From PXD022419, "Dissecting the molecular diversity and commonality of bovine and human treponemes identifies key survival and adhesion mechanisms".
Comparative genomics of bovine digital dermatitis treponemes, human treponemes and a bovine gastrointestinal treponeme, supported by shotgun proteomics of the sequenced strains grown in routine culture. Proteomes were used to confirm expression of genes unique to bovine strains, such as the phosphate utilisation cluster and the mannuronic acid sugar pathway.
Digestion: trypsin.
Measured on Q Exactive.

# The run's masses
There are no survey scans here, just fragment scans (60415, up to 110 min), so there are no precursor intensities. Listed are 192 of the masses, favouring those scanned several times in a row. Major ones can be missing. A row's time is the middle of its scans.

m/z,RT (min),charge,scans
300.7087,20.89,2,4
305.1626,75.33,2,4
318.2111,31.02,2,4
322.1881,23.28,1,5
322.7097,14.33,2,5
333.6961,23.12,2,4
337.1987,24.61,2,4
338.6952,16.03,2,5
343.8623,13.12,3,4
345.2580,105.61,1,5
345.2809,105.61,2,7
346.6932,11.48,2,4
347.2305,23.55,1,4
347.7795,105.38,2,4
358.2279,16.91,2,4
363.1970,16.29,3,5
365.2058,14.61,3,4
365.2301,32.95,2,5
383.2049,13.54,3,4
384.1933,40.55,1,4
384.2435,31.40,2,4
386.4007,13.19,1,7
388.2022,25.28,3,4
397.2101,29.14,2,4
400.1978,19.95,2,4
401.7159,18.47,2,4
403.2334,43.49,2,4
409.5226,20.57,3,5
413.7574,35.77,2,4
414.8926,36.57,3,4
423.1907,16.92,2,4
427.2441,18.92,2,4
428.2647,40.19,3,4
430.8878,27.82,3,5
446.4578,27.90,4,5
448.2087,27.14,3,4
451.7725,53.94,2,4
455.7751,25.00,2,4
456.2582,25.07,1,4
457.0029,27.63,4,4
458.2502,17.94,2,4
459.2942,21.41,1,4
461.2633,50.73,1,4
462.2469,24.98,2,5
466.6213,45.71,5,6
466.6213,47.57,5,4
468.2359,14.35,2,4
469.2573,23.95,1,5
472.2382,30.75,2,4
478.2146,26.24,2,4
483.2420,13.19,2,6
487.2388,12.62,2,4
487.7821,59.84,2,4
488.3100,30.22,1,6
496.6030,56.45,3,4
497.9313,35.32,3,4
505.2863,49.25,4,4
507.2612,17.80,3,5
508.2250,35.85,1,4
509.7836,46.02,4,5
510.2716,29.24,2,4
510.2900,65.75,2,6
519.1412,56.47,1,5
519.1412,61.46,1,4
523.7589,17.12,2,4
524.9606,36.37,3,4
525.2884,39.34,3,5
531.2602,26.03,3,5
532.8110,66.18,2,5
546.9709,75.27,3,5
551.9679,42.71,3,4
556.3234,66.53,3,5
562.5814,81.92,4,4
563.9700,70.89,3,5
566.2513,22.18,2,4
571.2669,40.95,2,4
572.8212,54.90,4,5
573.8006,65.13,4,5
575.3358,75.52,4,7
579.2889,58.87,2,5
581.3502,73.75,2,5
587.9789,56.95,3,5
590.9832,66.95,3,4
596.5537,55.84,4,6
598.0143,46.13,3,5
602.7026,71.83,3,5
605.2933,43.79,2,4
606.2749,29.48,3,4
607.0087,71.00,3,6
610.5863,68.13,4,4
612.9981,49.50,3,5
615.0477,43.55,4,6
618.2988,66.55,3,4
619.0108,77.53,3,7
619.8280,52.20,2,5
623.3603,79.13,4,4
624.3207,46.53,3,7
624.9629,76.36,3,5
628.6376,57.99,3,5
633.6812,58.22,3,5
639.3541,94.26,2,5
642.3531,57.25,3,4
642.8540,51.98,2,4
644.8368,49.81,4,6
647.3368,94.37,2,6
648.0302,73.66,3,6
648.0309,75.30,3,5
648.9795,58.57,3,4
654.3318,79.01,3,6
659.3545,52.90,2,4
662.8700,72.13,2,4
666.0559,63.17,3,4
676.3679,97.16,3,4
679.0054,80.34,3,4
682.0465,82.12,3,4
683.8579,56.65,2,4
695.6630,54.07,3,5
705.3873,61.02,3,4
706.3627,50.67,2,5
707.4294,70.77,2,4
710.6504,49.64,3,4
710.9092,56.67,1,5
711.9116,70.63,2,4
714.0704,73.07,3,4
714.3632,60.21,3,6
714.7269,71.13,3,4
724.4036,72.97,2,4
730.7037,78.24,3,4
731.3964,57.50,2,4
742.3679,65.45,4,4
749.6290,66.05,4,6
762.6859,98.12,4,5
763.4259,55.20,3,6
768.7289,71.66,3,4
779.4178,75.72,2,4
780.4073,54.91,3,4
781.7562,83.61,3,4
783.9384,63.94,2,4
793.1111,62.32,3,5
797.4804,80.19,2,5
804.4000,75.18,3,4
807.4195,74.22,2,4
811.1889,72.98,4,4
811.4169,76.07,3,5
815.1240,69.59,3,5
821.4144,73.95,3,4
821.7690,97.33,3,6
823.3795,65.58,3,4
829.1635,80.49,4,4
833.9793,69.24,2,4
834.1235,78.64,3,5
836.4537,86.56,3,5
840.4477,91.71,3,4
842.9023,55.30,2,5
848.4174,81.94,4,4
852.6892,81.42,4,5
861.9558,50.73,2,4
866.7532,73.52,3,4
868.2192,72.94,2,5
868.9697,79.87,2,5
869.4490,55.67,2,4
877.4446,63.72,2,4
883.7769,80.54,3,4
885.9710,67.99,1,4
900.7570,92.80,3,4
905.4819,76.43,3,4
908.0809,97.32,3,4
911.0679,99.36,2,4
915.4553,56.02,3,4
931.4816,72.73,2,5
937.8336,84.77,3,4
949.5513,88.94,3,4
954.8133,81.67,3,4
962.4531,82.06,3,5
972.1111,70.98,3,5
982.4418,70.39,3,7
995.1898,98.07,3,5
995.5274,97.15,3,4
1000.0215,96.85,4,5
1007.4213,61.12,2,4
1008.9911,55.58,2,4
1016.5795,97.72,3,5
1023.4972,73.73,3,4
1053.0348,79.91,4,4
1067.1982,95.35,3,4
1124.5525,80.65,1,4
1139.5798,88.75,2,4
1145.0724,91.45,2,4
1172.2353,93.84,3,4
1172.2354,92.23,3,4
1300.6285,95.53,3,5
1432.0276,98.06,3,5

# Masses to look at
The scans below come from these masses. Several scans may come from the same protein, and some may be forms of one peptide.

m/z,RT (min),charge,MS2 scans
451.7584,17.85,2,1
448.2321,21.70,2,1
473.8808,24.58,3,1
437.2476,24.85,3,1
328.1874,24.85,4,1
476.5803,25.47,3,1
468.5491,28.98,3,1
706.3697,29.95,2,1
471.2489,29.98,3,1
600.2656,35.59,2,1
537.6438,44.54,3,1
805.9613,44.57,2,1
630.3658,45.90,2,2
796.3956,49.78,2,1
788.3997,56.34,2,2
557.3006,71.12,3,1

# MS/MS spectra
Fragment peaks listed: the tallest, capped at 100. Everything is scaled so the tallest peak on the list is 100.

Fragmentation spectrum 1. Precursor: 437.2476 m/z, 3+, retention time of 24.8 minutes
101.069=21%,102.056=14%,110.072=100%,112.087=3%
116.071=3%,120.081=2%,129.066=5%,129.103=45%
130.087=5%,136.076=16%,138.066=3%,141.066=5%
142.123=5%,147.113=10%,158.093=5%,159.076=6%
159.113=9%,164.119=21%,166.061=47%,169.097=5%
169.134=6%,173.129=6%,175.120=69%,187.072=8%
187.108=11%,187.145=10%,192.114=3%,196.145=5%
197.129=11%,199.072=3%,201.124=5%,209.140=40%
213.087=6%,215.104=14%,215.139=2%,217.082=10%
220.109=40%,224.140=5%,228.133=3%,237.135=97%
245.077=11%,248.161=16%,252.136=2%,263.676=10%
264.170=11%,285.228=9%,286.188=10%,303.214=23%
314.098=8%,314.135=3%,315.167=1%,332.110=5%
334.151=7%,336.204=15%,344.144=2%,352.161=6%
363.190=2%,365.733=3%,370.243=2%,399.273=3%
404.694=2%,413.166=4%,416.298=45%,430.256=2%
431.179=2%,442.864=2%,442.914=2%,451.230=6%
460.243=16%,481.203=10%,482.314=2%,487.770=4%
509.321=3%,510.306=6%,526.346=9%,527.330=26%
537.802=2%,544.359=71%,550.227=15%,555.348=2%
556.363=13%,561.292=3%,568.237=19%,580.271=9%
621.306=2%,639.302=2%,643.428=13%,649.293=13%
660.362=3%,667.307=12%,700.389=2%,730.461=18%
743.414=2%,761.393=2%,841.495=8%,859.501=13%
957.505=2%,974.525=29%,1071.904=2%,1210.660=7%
Matched peaks:
mz,ion
175.12,y1 +R
303.21,y2 +K
416.30,y3 +L
544.36,y4 +Q
643.43,y5 +V
730.46,y6 +S
365.73,y6²⁺
859.50,y7 +E
430.26,y7²⁺
974.53,y8 +D
487.77,y8²⁺
1210.66,y10 +HV
237.14,b2 +VH
336.20,b3 +V
451.23,b4 +D
580.27,b5 +E
667.31,b6 +S
158.09,y1-NH3
286.19,y2-NH3
399.27,y3-NH3
526.35,y4-H2O
527.33,y4-NH3
264.17,y4-NH3²⁺
841.50,y7-H2O
957.51,y8-NH3
649.29,b6-H2O
209.14,a2
159.11,int SV-CO
169.10,int SV-H2O
187.11,int SV
199.07,int ES-H2O
215.10,int VD
217.08,int ES
228.13,int VQ
245.08,int DE
314.10,int DES-H2O
315.17,int SVQ
332.11,int DES
344.14,int VDE
352.16,int HVD
431.18,int VDES
481.20,int HVDE
102.06,imm E
110.07,imm H
112.09,imm R-NH3
Rank 1: VHVDESVQLKR
Reliability: 0.99
Other candidates: -
Probable co-eluting peptide: LTVTPDTK, charge 2, m/z 437.75; its peaks: y1 147.11, b2 215.14, y2 248.16, y3 363.19, y4 460.24, y5 561.29, y6 660.36

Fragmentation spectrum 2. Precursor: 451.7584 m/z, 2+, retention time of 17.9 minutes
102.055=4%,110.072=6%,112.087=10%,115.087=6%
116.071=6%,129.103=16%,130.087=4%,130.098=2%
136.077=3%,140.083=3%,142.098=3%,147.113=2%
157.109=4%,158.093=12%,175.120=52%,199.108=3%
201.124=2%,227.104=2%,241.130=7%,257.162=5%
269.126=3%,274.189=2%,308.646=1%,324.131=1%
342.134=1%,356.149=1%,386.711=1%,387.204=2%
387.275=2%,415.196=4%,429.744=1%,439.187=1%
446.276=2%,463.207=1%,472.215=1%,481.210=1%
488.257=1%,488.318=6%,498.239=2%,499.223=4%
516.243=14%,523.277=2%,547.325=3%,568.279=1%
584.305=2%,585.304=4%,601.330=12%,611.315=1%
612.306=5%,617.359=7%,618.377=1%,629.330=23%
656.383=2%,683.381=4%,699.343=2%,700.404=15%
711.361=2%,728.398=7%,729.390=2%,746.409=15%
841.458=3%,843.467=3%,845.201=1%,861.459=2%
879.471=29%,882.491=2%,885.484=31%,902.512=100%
Matched peaks:
mz,ion
175.12,y1 +R
274.19,y2 +V
387.28,y3 +L
488.32,y4 +T
617.36,y5 +E
746.41,y6 +E
415.20,b3 +REE
516.24,b4 +T
629.33,b5 +L
728.40,b6 +V
157.11,y1-H2O
158.09,y1-NH3
257.16,y2-NH3
729.39,y6-NH3
269.13,b2-NH3
498.24,b4-H2O
499.22,b4-NH3
611.32,b5-H2O
612.31,b5-NH3
387.20,a3
601.33,a5
700.40,a6
902.51,p
102.06,imm E
112.09,imm R-NH3
Rank 1: REETLVR
Reliability: 0.99
Other candidates: -

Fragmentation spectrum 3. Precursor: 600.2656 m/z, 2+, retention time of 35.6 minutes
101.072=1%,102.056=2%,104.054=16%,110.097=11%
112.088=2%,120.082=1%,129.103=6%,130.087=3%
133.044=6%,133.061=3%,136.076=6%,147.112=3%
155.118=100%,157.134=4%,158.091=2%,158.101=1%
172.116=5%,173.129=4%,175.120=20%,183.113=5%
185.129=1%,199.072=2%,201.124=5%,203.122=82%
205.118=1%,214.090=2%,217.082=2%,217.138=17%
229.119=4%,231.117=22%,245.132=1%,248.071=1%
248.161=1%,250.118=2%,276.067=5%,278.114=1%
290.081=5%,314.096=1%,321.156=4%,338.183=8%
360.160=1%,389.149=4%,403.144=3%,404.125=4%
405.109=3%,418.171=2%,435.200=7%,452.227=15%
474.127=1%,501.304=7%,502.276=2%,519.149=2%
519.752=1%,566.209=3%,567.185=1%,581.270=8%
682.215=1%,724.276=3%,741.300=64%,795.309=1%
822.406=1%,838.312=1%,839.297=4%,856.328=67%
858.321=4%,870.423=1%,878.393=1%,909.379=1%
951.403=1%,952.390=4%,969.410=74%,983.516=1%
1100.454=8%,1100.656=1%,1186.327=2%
Matched peaks:
mz,ion
175.12,y1 +R
338.18,y2 +Y
452.23,y3 +N
581.27,y4 +E
741.30,y5 +C(cam)
856.33,y6 +D
969.41,y7 +L
1100.45,y8 +M
231.12,b2 +VM
158.09,y1-NH3
321.16,y2-NH3
435.20,y3-NH3
724.28,y5-NH3
838.31,y6-H2O
839.30,y6-NH3
951.40,y7-H2O
952.39,y7-NH3
203.12,a2
201.12,int LD-CO
217.14,int ML-CO
229.12,int LD
245.13,int ML
248.07,int DC(cam)-CO
250.12,int NY-CO
276.07,int DC(cam)
278.11,int NY
290.08,int C(cam)E
360.16,int MLD
389.15,int LDC(cam)
404.13,int C(cam)EN
405.11,int DC(cam)E
519.15,int DC(cam)EN
567.19,int C(cam)ENY
102.06,imm E
104.05,imm M
112.09,imm R-NH3
133.04,imm C(cam)
136.08,imm Y
Rank 1: VMLDC(cam)ENYR
Reliability: 0.99
Other candidates: -

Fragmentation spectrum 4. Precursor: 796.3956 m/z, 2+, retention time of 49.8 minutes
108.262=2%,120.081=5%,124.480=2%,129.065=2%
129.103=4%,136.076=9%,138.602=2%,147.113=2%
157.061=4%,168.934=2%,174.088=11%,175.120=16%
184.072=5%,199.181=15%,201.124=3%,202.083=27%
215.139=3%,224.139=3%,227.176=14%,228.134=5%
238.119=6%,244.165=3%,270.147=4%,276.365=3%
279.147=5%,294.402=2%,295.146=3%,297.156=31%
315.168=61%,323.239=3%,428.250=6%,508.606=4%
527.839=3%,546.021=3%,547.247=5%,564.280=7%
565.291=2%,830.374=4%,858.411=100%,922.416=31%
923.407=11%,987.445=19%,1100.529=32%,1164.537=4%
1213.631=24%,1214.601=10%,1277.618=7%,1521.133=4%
Matched peaks:
mz,ion
175.12,y1 +R
564.28,y4 +PYE
922.42,y7 +PM(ox)N
1164.54,y9 +LE
1277.62,y10 +L
202.08,b2 +NS
315.17,b3 +I
428.25,b4 +L
547.25,y4-NH3
858.41,y7-CH4SO
1213.63,y10-CH4SO
184.07,b2-H2O
297.16,b3-H2O
174.09,a2
199.18,int IL-CO
201.12,int SI
227.18,int IL
136.08,imm Y
Rank 1: NSILLEPM(ox)NPYER
Reliability: 0.99
Other candidates: -

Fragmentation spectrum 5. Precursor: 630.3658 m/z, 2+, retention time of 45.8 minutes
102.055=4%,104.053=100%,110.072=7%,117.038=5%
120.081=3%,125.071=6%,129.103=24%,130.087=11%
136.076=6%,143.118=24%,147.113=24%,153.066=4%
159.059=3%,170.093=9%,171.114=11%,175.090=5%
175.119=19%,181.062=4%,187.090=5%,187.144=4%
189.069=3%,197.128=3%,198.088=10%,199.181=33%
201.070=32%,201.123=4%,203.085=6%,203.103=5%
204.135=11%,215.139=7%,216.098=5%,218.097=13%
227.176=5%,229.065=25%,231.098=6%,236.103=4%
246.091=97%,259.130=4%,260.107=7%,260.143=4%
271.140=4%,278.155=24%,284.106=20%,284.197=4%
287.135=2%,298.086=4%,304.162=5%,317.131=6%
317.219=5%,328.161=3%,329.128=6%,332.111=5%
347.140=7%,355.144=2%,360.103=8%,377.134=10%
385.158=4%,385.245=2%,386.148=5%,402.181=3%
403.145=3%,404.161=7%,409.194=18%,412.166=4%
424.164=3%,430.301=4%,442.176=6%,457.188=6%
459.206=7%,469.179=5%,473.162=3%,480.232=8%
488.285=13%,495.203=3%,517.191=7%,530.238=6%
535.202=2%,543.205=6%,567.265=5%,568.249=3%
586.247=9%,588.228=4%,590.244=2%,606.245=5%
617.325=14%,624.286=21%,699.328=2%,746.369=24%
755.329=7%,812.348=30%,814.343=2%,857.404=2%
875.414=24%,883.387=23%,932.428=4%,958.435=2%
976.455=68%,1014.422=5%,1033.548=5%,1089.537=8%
Matched peaks:
mz,ion
147.11,y1 +K
204.14,y2 +G
317.22,y3 +I
430.30,y4 +L
1033.55,y10
227.18,b2 +II
129.10,y1-H2O
130.09,y1-NH3
699.33,b7-H2O
199.18,a2
Rank 1: IISDNSSILIGK
Reliability: 0.90
Other candidates: -
Probable co-eluting peptide: MNMAGMGSAMMK, charge 2, m/z 630.26; its peaks: b2 246.09, y2 278.16, b3 377.13, y3 409.19, y4 480.23, y5 567.27, y6 624.29, y7 755.33, y8 812.35, y9 883.39, y10 1014.42

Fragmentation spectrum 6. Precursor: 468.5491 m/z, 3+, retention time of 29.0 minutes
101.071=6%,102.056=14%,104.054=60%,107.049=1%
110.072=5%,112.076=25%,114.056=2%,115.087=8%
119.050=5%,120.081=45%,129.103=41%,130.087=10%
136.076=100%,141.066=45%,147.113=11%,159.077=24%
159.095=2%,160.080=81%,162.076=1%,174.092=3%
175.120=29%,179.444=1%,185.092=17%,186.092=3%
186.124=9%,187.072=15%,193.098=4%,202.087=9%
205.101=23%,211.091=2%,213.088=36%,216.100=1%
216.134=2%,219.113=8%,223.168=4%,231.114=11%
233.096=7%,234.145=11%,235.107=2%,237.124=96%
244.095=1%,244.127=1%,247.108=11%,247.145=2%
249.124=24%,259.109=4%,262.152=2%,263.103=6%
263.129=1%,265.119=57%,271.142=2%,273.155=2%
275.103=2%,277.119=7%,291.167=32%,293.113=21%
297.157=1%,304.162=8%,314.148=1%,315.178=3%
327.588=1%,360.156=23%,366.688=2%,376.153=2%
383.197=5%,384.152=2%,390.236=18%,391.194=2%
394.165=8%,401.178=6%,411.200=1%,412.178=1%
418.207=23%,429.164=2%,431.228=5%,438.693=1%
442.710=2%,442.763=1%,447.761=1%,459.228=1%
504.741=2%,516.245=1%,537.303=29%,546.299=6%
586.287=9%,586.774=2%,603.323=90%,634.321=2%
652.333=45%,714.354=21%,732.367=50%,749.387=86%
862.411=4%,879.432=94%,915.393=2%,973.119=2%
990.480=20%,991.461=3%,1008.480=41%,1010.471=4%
Matched peaks:
mz,ion
175.12,y1 +R
304.16,y2 +E
418.21,y3 +N
546.30,y4 +K
603.32,y5 +G
732.37,y6 +E
366.69,y6²⁺
879.43,y7 +F
1008.48,y8 +E
504.74,y8²⁺
233.10,b2 +MT
401.18,y3-NH3
714.35,y6-H2O
862.41,y7-NH3
990.48,y8-H2O
991.46,y8-NH3
205.10,a2
186.12,int GK
216.10,int NE-CO
237.12,int TY-CO
244.10,int NE
247.11,int TY-H2O
249.12,int EF-CO
259.11,int EF-H2O
265.12,int TY
275.10,int YE-H2O
277.12,int EF
293.11,int YE
376.15,int TYE-H2O
394.17,int TYE
102.06,imm E
104.05,imm M
120.08,imm F
136.08,imm Y
Rank 1: MTYEFEGKNER
Reliability: 0.99
Other candidates: -
Probable co-eluting peptide: ADPDFVGSK, charge 2, m/z 468.23; its peaks: y1 147.11, b2 187.07, y2 234.15, y3 291.17, y4 390.24, y5 537.30, y6 652.33, y7 749.39

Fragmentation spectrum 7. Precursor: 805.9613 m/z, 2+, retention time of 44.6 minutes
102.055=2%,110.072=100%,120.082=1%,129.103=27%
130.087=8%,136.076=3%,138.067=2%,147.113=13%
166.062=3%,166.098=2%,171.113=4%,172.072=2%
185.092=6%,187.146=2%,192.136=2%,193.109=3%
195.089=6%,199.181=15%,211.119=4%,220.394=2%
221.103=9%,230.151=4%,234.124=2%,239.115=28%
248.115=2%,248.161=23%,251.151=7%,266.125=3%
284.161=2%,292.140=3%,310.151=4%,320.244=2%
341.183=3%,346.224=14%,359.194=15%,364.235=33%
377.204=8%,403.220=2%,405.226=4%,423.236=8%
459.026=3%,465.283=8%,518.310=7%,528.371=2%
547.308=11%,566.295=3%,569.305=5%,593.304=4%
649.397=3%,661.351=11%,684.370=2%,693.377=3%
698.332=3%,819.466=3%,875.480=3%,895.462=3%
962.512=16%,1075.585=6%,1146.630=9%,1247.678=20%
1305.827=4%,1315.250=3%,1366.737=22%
Matched peaks:
mz,ion
147.11,y1 +K
248.16,y2 +T
377.20,y3 +E
547.31,y5 +GI
661.35,y6 +N
875.48,y8 +TI
962.51,y9 +S
1075.59,y10 +L
1146.63,y11 +A
1247.68,y12 +T
364.24,b3 +LIH
465.28,b4 +T
649.40,b6 +AL
129.10,y1-H2O
130.09,y1-NH3
230.15,y2-H2O
359.19,y3-H2O
1366.74,y13-H2O
684.37,y13-NH3²⁺
346.22,b3-H2O
518.31,b5-H2O
819.47,b8-H2O
199.18,a2
171.11,int GI
172.07,int NG
211.12,int HT-CO
221.10,int HT-H2O
239.12,int HT
251.15,int IH
292.14,int HTA-H2O
310.15,int HTA
423.24,int IHTA
102.06,imm E
110.07,imm H
Rank 1: LIHTALSTINGIETK
Reliability: 0.99
Other candidates: -

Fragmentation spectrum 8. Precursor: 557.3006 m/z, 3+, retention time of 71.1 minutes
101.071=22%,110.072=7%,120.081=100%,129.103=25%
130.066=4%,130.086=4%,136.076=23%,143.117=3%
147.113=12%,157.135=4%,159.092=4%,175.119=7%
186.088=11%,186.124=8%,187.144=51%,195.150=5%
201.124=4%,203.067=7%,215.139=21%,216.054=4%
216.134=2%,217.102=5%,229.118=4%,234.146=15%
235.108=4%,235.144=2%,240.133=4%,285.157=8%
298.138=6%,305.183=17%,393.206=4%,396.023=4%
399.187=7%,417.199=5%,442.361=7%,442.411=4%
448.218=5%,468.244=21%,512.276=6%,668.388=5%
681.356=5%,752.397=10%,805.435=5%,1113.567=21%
Matched peaks:
mz,ion
147.11,y1 +K
234.15,y2 +S
305.18,y3 +A
468.24,y4 +Y
681.36,y6 +NV
752.40,y7 +A
215.14,b2 +TL
417.20,b4 +DS
129.10,y1-H2O
130.09,y1-NH3
216.13,y2-H2O
399.19,b4-H2O
512.28,b5-H2O
187.14,a2
186.09,int AN
201.12,int SL
203.07,int DS
229.12,int LD
235.11,int YA
285.16,int ANV
448.22,int ANVY
101.07,imm Q
120.08,imm F
136.08,imm Y
Rank 1: TLDSLQFLANVYASK
Reliability: 0.99
Other candidates: -

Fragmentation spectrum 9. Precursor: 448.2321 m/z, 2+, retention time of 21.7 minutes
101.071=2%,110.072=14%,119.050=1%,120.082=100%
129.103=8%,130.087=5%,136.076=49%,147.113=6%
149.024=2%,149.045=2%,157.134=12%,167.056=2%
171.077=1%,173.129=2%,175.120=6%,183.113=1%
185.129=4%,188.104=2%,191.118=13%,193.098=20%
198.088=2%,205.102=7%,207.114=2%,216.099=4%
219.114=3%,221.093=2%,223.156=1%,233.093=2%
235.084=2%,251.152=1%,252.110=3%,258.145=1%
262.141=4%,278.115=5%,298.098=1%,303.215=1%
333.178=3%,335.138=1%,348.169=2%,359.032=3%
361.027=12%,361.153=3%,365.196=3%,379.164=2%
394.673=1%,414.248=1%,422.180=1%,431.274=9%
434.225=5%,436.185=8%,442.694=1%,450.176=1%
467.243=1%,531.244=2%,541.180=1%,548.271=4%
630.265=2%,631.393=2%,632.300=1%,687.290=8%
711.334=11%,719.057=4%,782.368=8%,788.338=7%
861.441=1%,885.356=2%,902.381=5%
Matched peaks:
mz,ion
147.11,y1 +K
262.14,y2 +D
333.18,y3 +A
434.23,y4 +T
548.27,y5 +N
711.33,y6 +Y
782.37,y7 +A
185.13,b2 +LA
129.10,y1-H2O
130.09,y1-NH3
531.24,y5-NH3
157.13,a2
361.15,int YNT-H2O
379.16,int YNT
136.08,imm Y
Rank 1: LAYNTADK
Reliability: 0.99
Other candidates: -
Probable co-eluting peptide: LNHIDDSIQKR, charge 3, m/z 446.91; its peaks: y1 175.12, y2 303.22, b3 365.20, y3 431.27, y5 631.39, y7 861.44

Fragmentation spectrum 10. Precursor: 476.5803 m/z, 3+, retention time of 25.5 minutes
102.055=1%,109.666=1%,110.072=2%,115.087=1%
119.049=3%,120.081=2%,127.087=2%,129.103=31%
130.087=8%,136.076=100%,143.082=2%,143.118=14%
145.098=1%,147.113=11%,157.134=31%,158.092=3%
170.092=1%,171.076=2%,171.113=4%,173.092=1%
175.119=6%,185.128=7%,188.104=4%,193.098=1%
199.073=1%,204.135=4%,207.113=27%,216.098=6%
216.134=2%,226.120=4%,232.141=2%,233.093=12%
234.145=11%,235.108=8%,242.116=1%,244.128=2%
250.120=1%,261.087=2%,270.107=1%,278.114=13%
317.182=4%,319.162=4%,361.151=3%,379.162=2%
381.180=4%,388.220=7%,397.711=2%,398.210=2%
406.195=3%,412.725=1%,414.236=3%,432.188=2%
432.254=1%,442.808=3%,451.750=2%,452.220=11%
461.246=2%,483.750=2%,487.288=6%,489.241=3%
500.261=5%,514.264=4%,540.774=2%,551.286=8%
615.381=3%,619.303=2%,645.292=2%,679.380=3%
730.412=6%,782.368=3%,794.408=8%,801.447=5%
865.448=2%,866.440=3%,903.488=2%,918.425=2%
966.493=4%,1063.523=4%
Against scan 9, this peptide measures about 532.27 Da heavier. The peaks in common include scan 9's b2 and y1. Shifted by that mass: scan 9's y2 to 794.41 (y7 here), y3 to 865.45 (y8 here), y4 to 966.49 (y9 here).
Matched peaks:
mz,ion
147.11,y1 +K
234.15,y2 +S
381.18,y3 +M(ox)
452.22,y4 +A
551.29,y5 +V
679.38,y6 +K
794.41,y7 +D
397.71,y7²⁺
865.45,y8 +A
966.49,y9 +T
483.75,y9²⁺
540.77,y10²⁺ +N
185.13,b2 +LA
129.10,y1-H2O
130.09,y1-NH3
216.13,y2-H2O
317.18,y3-CH4SO
388.22,y4-CH4SO
487.29,y5-CH4SO
615.38,y6-CH4SO
730.41,y7-CH4SO
801.45,y8-CH4SO
451.75,y9-CH4SO²⁺
157.13,a2
143.12,int VA-CO
145.10,int TA-CO
171.11,int VA
173.09,int TA
188.10,int NT-CO
207.11,int AY-CO
216.10,int NT
235.11,int AY
244.13,int DK
250.12,int YN-CO
278.11,int YN
361.15,int YNT-H2O
379.16,int YNT
414.24,int ADKV
136.08,imm Y
Rank 1: LAYNTADKVAM(ox)SK
Reliability: 0.99
Other candidates: -

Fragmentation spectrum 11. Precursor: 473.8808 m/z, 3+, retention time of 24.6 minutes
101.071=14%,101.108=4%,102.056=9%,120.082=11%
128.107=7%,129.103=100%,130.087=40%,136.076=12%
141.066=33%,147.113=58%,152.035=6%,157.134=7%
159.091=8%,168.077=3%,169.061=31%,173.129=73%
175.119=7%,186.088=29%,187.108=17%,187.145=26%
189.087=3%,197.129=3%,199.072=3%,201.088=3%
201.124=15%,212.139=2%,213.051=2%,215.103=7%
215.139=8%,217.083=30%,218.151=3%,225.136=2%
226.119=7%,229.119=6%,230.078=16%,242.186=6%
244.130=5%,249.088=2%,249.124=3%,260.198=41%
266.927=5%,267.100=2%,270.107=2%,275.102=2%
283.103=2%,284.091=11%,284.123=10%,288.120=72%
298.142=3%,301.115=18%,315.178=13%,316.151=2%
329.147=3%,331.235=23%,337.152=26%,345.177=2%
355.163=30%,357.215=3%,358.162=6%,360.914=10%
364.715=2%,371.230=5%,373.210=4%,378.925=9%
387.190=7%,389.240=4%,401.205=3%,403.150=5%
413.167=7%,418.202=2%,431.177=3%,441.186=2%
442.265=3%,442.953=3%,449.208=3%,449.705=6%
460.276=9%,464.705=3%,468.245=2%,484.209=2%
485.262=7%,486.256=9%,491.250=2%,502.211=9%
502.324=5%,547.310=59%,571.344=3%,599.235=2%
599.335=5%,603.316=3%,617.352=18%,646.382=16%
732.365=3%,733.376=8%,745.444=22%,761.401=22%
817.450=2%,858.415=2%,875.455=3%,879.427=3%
Against scan 6, the neutral mass is about 16.00 Da heavier. Shared peaks include scan 6's y1, y3, y5, y6 and y7. Shifted by that mass: scan 6's b2 to 249.09.
Matched peaks:
mz,ion
175.12,y1 +R
418.20,y3 +NE
603.32,y5 +GK
732.37,y6 +E
879.43,y7 +F
249.09,b2 +M(ox)T
201.09,y3-NH3²⁺
102.06,imm E
120.08,imm F
136.08,imm Y
Rank 1: M(ox)TYEFEGKNER
Reliability: 0.90
Other candidates: -

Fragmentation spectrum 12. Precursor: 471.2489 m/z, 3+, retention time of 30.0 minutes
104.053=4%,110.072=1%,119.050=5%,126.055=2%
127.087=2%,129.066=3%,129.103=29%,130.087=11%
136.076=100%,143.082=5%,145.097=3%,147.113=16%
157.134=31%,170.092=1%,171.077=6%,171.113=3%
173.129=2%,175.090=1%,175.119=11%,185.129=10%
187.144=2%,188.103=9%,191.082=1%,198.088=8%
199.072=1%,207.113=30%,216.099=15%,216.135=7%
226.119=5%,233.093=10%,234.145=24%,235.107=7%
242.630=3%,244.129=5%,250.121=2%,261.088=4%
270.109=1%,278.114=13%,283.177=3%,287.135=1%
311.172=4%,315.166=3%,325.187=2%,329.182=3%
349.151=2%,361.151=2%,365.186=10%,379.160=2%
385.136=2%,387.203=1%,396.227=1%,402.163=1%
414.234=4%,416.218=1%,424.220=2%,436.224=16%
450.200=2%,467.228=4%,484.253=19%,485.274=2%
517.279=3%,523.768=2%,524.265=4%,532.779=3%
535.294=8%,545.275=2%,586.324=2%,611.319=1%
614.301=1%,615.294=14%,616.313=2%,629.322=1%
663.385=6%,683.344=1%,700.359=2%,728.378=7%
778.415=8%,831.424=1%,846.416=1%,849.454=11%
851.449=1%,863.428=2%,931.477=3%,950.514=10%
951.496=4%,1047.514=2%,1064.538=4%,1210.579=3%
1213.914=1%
Relative to scan 10, the neutral mass is about 15.99 Da lighter. Recurring here: that scan's b2, y1 and y2. Shifted by that mass: scan 10's y3 to 365.19, y4 to 436.22, y5 to 535.29, y6 to 663.39, y7 to 778.42.
Matched peaks:
mz,ion
147.11,y1 +K
234.15,y2 +S
365.19,y3 +M
436.22,y4 +A
535.29,y5 +V
663.39,y6 +K
778.42,y7 +D
849.45,y8 +A
950.51,y9 +T
1064.54,y10 +N
532.78,y10²⁺
614.30,y11²⁺ +Y
185.13,b2 +LA
129.10,y1-H2O
130.09,y1-NH3
216.14,y2-H2O
517.28,y5-H2O
416.22,y8-H2O²⁺
1047.51,y10-NH3
523.77,y10-H2O²⁺
524.27,y10-NH3²⁺
1210.58,y11-NH3
545.28,b5-H2O
616.31,b6-H2O
157.13,a2
171.11,int VA
207.11,int AY-CO
235.11,int AY
244.13,int DK
250.12,int YN-CO
278.11,int YN
287.14,int NTA
315.17,int ADK
349.15,int AYN
361.15,int YNT-H2O
379.16,int YNT
402.16,int NTAD
414.23,int ADKV
450.20,int AYNT
104.05,imm M
136.08,imm Y
Rank 1: LAYNTADKVAMSK
Reliability: 0.99
Other candidates: -
Probable co-eluting peptide: NTLMPPDR, charge 2, m/z 472.24; its peaks: y1 175.12, b2 216.10, b3 329.18, y4 484.25, y5 615.29, y6 728.38

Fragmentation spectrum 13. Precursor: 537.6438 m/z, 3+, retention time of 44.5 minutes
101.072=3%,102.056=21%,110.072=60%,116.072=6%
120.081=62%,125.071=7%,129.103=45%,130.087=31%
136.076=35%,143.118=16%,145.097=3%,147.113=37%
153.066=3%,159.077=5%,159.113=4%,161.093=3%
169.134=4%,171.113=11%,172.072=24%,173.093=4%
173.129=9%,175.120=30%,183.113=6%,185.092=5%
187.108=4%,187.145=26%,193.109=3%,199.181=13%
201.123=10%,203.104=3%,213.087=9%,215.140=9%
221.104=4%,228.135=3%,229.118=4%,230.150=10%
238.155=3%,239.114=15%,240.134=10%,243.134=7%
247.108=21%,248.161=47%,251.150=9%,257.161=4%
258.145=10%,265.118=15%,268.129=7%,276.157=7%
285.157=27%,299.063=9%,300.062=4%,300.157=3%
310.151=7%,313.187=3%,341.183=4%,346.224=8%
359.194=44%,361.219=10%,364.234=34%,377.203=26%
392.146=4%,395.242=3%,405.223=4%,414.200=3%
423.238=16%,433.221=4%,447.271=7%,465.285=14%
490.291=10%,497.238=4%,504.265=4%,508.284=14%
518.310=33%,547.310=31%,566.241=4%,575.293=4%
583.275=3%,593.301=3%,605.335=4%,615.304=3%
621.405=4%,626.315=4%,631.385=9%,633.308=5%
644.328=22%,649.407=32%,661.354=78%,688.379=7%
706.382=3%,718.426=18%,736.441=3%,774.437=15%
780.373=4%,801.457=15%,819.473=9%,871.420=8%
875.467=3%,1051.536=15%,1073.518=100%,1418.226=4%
The same neutral mass as scan 7, at another charge and at about the same time. Shared peaks include that scan's b3, b4, b6, y1, y2, y3, y5 and y6.
Matched peaks:
mz,ion
147.11,y1 +K
248.16,y2 +T
377.20,y3 +E
490.29,y4 +I
547.31,y5 +G
661.35,y6 +N
774.44,y7 +I
364.23,b3 +LIH
465.29,b4 +T
649.41,b6 +AL
736.44,b7 +S
129.10,y1-H2O
130.09,y1-NH3
230.15,y2-H2O
116.07,y2-NH3²⁺
359.19,y3-H2O
644.33,y6-NH3
346.22,b3-H2O
447.27,b4-H2O
518.31,b5-H2O
631.39,b6-H2O
718.43,b7-H2O
819.47,b8-H2O
199.18,a2
143.12,int GI-CO
145.10,int TA-CO
171.11,int GI
172.07,int NG
173.09,int TA
173.13,int LS-CO
183.11,int LS-H2O
187.15,int TI-CO
201.12,int LS
215.14,int TI
221.10,int HT-H2O
228.14,int IN
239.11,int HT
243.13,int IE
251.15,int IH
285.16,int ING
300.16,int GIE
310.15,int HTA
414.20,int NGIE
423.24,int IHTA
102.06,imm E
110.07,imm H
Rank 1: LIHTALSTINGIETK
Reliability: 0.99
Other candidates: -

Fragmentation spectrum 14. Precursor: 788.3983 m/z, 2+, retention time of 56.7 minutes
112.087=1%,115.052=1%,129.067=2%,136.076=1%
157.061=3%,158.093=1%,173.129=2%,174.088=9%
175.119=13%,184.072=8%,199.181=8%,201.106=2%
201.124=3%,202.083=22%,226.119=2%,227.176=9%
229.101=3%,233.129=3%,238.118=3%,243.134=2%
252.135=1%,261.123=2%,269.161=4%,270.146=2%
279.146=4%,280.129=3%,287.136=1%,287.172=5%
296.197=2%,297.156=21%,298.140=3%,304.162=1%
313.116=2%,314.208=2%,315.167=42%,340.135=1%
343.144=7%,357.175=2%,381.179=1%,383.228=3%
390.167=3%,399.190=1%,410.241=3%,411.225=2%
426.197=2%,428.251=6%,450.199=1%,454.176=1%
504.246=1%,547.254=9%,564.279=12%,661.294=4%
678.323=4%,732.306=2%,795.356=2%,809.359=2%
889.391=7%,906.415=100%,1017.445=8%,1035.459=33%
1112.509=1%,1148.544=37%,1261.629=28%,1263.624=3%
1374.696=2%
Against scan 4, the neutral mass is about 15.99 Da lighter. The peaks in common include that scan's b2, b3, b4, y1 and y4. Shifted by that mass: scan 4's y7 to 906.42, y9 to 1148.54, y10 to 1261.63.
Matched peaks:
mz,ion
175.12,y1 +R
304.16,y2 +E
564.28,y4 +PY
678.32,y5 +N
809.36,y6 +M
906.42,y7 +P
1035.46,y8 +E
1148.54,y9 +L
1261.63,y10 +L
202.08,b2 +NS
315.17,b3 +I
428.25,b4 +L
158.09,y1-NH3
287.14,y2-NH3
450.20,y3-NH3
547.25,y4-NH3
661.29,y5-NH3
889.39,y7-NH3
1017.45,y8-H2O
184.07,b2-H2O
297.16,b3-H2O
298.14,b3-NH3
410.24,b4-H2O
411.23,b4-NH3
174.09,a2
287.17,a3
173.13,int SI-CO
199.18,int IL-CO
201.11,int PM-CO
201.12,int SI
227.18,int IL
229.10,int PM
233.13,int PY-CO
243.13,int LE
261.12,int PY
296.20,int SIL-H2O
314.21,int SIL
343.14,int PMN
390.17,int PYE
732.31,int PMNPYE
112.09,imm R-NH3
136.08,imm Y
Rank 1: NSILLEPMNPYER
Reliability: 0.99
Other candidates: -

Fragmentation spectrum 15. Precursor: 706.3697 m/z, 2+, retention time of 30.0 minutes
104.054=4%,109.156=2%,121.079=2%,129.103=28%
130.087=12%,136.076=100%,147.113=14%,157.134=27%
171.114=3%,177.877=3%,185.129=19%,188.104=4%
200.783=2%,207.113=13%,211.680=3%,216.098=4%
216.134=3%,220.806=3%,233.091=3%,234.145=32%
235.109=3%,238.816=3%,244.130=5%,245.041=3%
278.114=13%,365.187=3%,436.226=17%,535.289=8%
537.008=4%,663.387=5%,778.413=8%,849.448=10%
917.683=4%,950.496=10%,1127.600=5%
The same neutral mass as scan 12, in a different charge state and at about the same time. The peaks in common include scan 12's y2, y3, y4, y5, y6, y7, y8 and y9.
Matched peaks:
mz,ion
147.11,y1 +K
234.15,y2 +S
365.19,y3 +M
436.23,y4 +A
535.29,y5 +V
663.39,y6 +K
778.41,y7 +D
849.45,y8 +A
950.50,y9 +T
185.13,b2 +LA
129.10,y1-H2O
130.09,y1-NH3
216.13,y2-H2O
157.13,a2
171.11,int VA
188.10,int NT-CO
207.11,int AY-CO
216.10,int NT
235.11,int AY
244.13,int DK
278.11,int YN
104.05,imm M
136.08,imm Y
Rank 1: LAYNTADKVAMSK
Reliability: 0.99
Other candidates: -

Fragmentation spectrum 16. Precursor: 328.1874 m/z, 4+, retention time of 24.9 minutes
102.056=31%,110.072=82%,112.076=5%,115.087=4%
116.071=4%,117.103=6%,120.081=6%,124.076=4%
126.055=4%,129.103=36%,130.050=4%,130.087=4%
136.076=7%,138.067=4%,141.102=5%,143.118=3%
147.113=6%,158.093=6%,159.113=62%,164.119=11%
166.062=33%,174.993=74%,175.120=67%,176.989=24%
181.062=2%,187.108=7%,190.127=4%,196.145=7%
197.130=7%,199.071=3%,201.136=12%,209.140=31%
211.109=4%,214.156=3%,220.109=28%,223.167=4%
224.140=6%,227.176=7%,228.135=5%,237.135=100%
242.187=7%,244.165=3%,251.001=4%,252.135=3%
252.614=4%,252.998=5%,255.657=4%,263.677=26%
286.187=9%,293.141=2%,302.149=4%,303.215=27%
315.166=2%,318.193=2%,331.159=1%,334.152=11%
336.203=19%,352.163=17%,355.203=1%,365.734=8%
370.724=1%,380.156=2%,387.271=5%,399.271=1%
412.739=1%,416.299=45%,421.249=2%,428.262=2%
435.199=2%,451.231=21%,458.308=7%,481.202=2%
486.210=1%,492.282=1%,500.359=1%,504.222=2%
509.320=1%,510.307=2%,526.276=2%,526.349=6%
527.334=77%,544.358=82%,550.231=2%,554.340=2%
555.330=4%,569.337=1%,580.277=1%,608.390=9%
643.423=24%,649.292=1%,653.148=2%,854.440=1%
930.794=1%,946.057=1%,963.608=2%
Same neutral mass as scan 1, at another charge and at about the same time. Shared peaks include scan 1's b4, b5, y1, y2, y3, y4, y5 and y6²⁺.
Matched peaks:
mz,ion
175.12,y1 +R
303.22,y2 +K
416.30,y3 +L
544.36,y4 +Q
643.42,y5 +V
365.73,y6²⁺ +S
237.14,b2 +VH
336.20,b3 +V
451.23,b4 +D
580.28,b5 +E
158.09,y1-NH3
286.19,y2-NH3
399.27,y3-NH3
526.35,y4-H2O
527.33,y4-NH3
421.25,y7-H2O²⁺
318.19,b3-H2O
649.29,b6-H2O
209.14,a2
159.11,int SV-CO
187.11,int SV
228.14,int VQ
242.19,int LK
315.17,int SVQ
352.16,int HVD
481.20,int HVDE
102.06,imm E
110.07,imm H
Rank 1: VHVDESVQLKR
Reliability: 0.99
Other candidates: -

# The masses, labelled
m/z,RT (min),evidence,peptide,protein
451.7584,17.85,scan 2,REETLVR,khpB
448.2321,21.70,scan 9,LAYNTADK,khpB
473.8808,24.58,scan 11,M(ox)TYEFEGKNER,khpB
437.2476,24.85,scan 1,VHVDESVQLKR,khpB
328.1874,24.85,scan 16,VHVDESVQLKR,khpB
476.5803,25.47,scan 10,LAYNTADKVAM(ox)SK,khpB
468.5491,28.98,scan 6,MTYEFEGKNER,khpB
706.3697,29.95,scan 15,LAYNTADKVAMSK,khpB
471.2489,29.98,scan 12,LAYNTADKVAMSK,khpB
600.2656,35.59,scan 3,VMLDC(cam)ENYR,khpB
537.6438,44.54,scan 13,LIHTALSTINGIETK,khpB
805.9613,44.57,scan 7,LIHTALSTINGIETK,khpB
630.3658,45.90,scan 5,IISDNSSILIGK,khpB
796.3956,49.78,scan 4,NSILLEPM(ox)NPYER,khpB
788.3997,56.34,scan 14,NSILLEPMNPYER,khpB
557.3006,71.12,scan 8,TLDSLQFLANVYASK,khpB

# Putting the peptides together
- Scans 1, 2, 3, 4, 5, 6, 7, 8, 9, 10, 11, 12, 13, 14, 15 and 16: 10 peptides of RNA-binding protein KhpB (khpB, A0AAE6M8Q9, Treponema phagedenis). These scans cover residues 1-11, 50-60, 116-127, 131-145, 153-161, 164-196 and 198-212 of its 229 residues.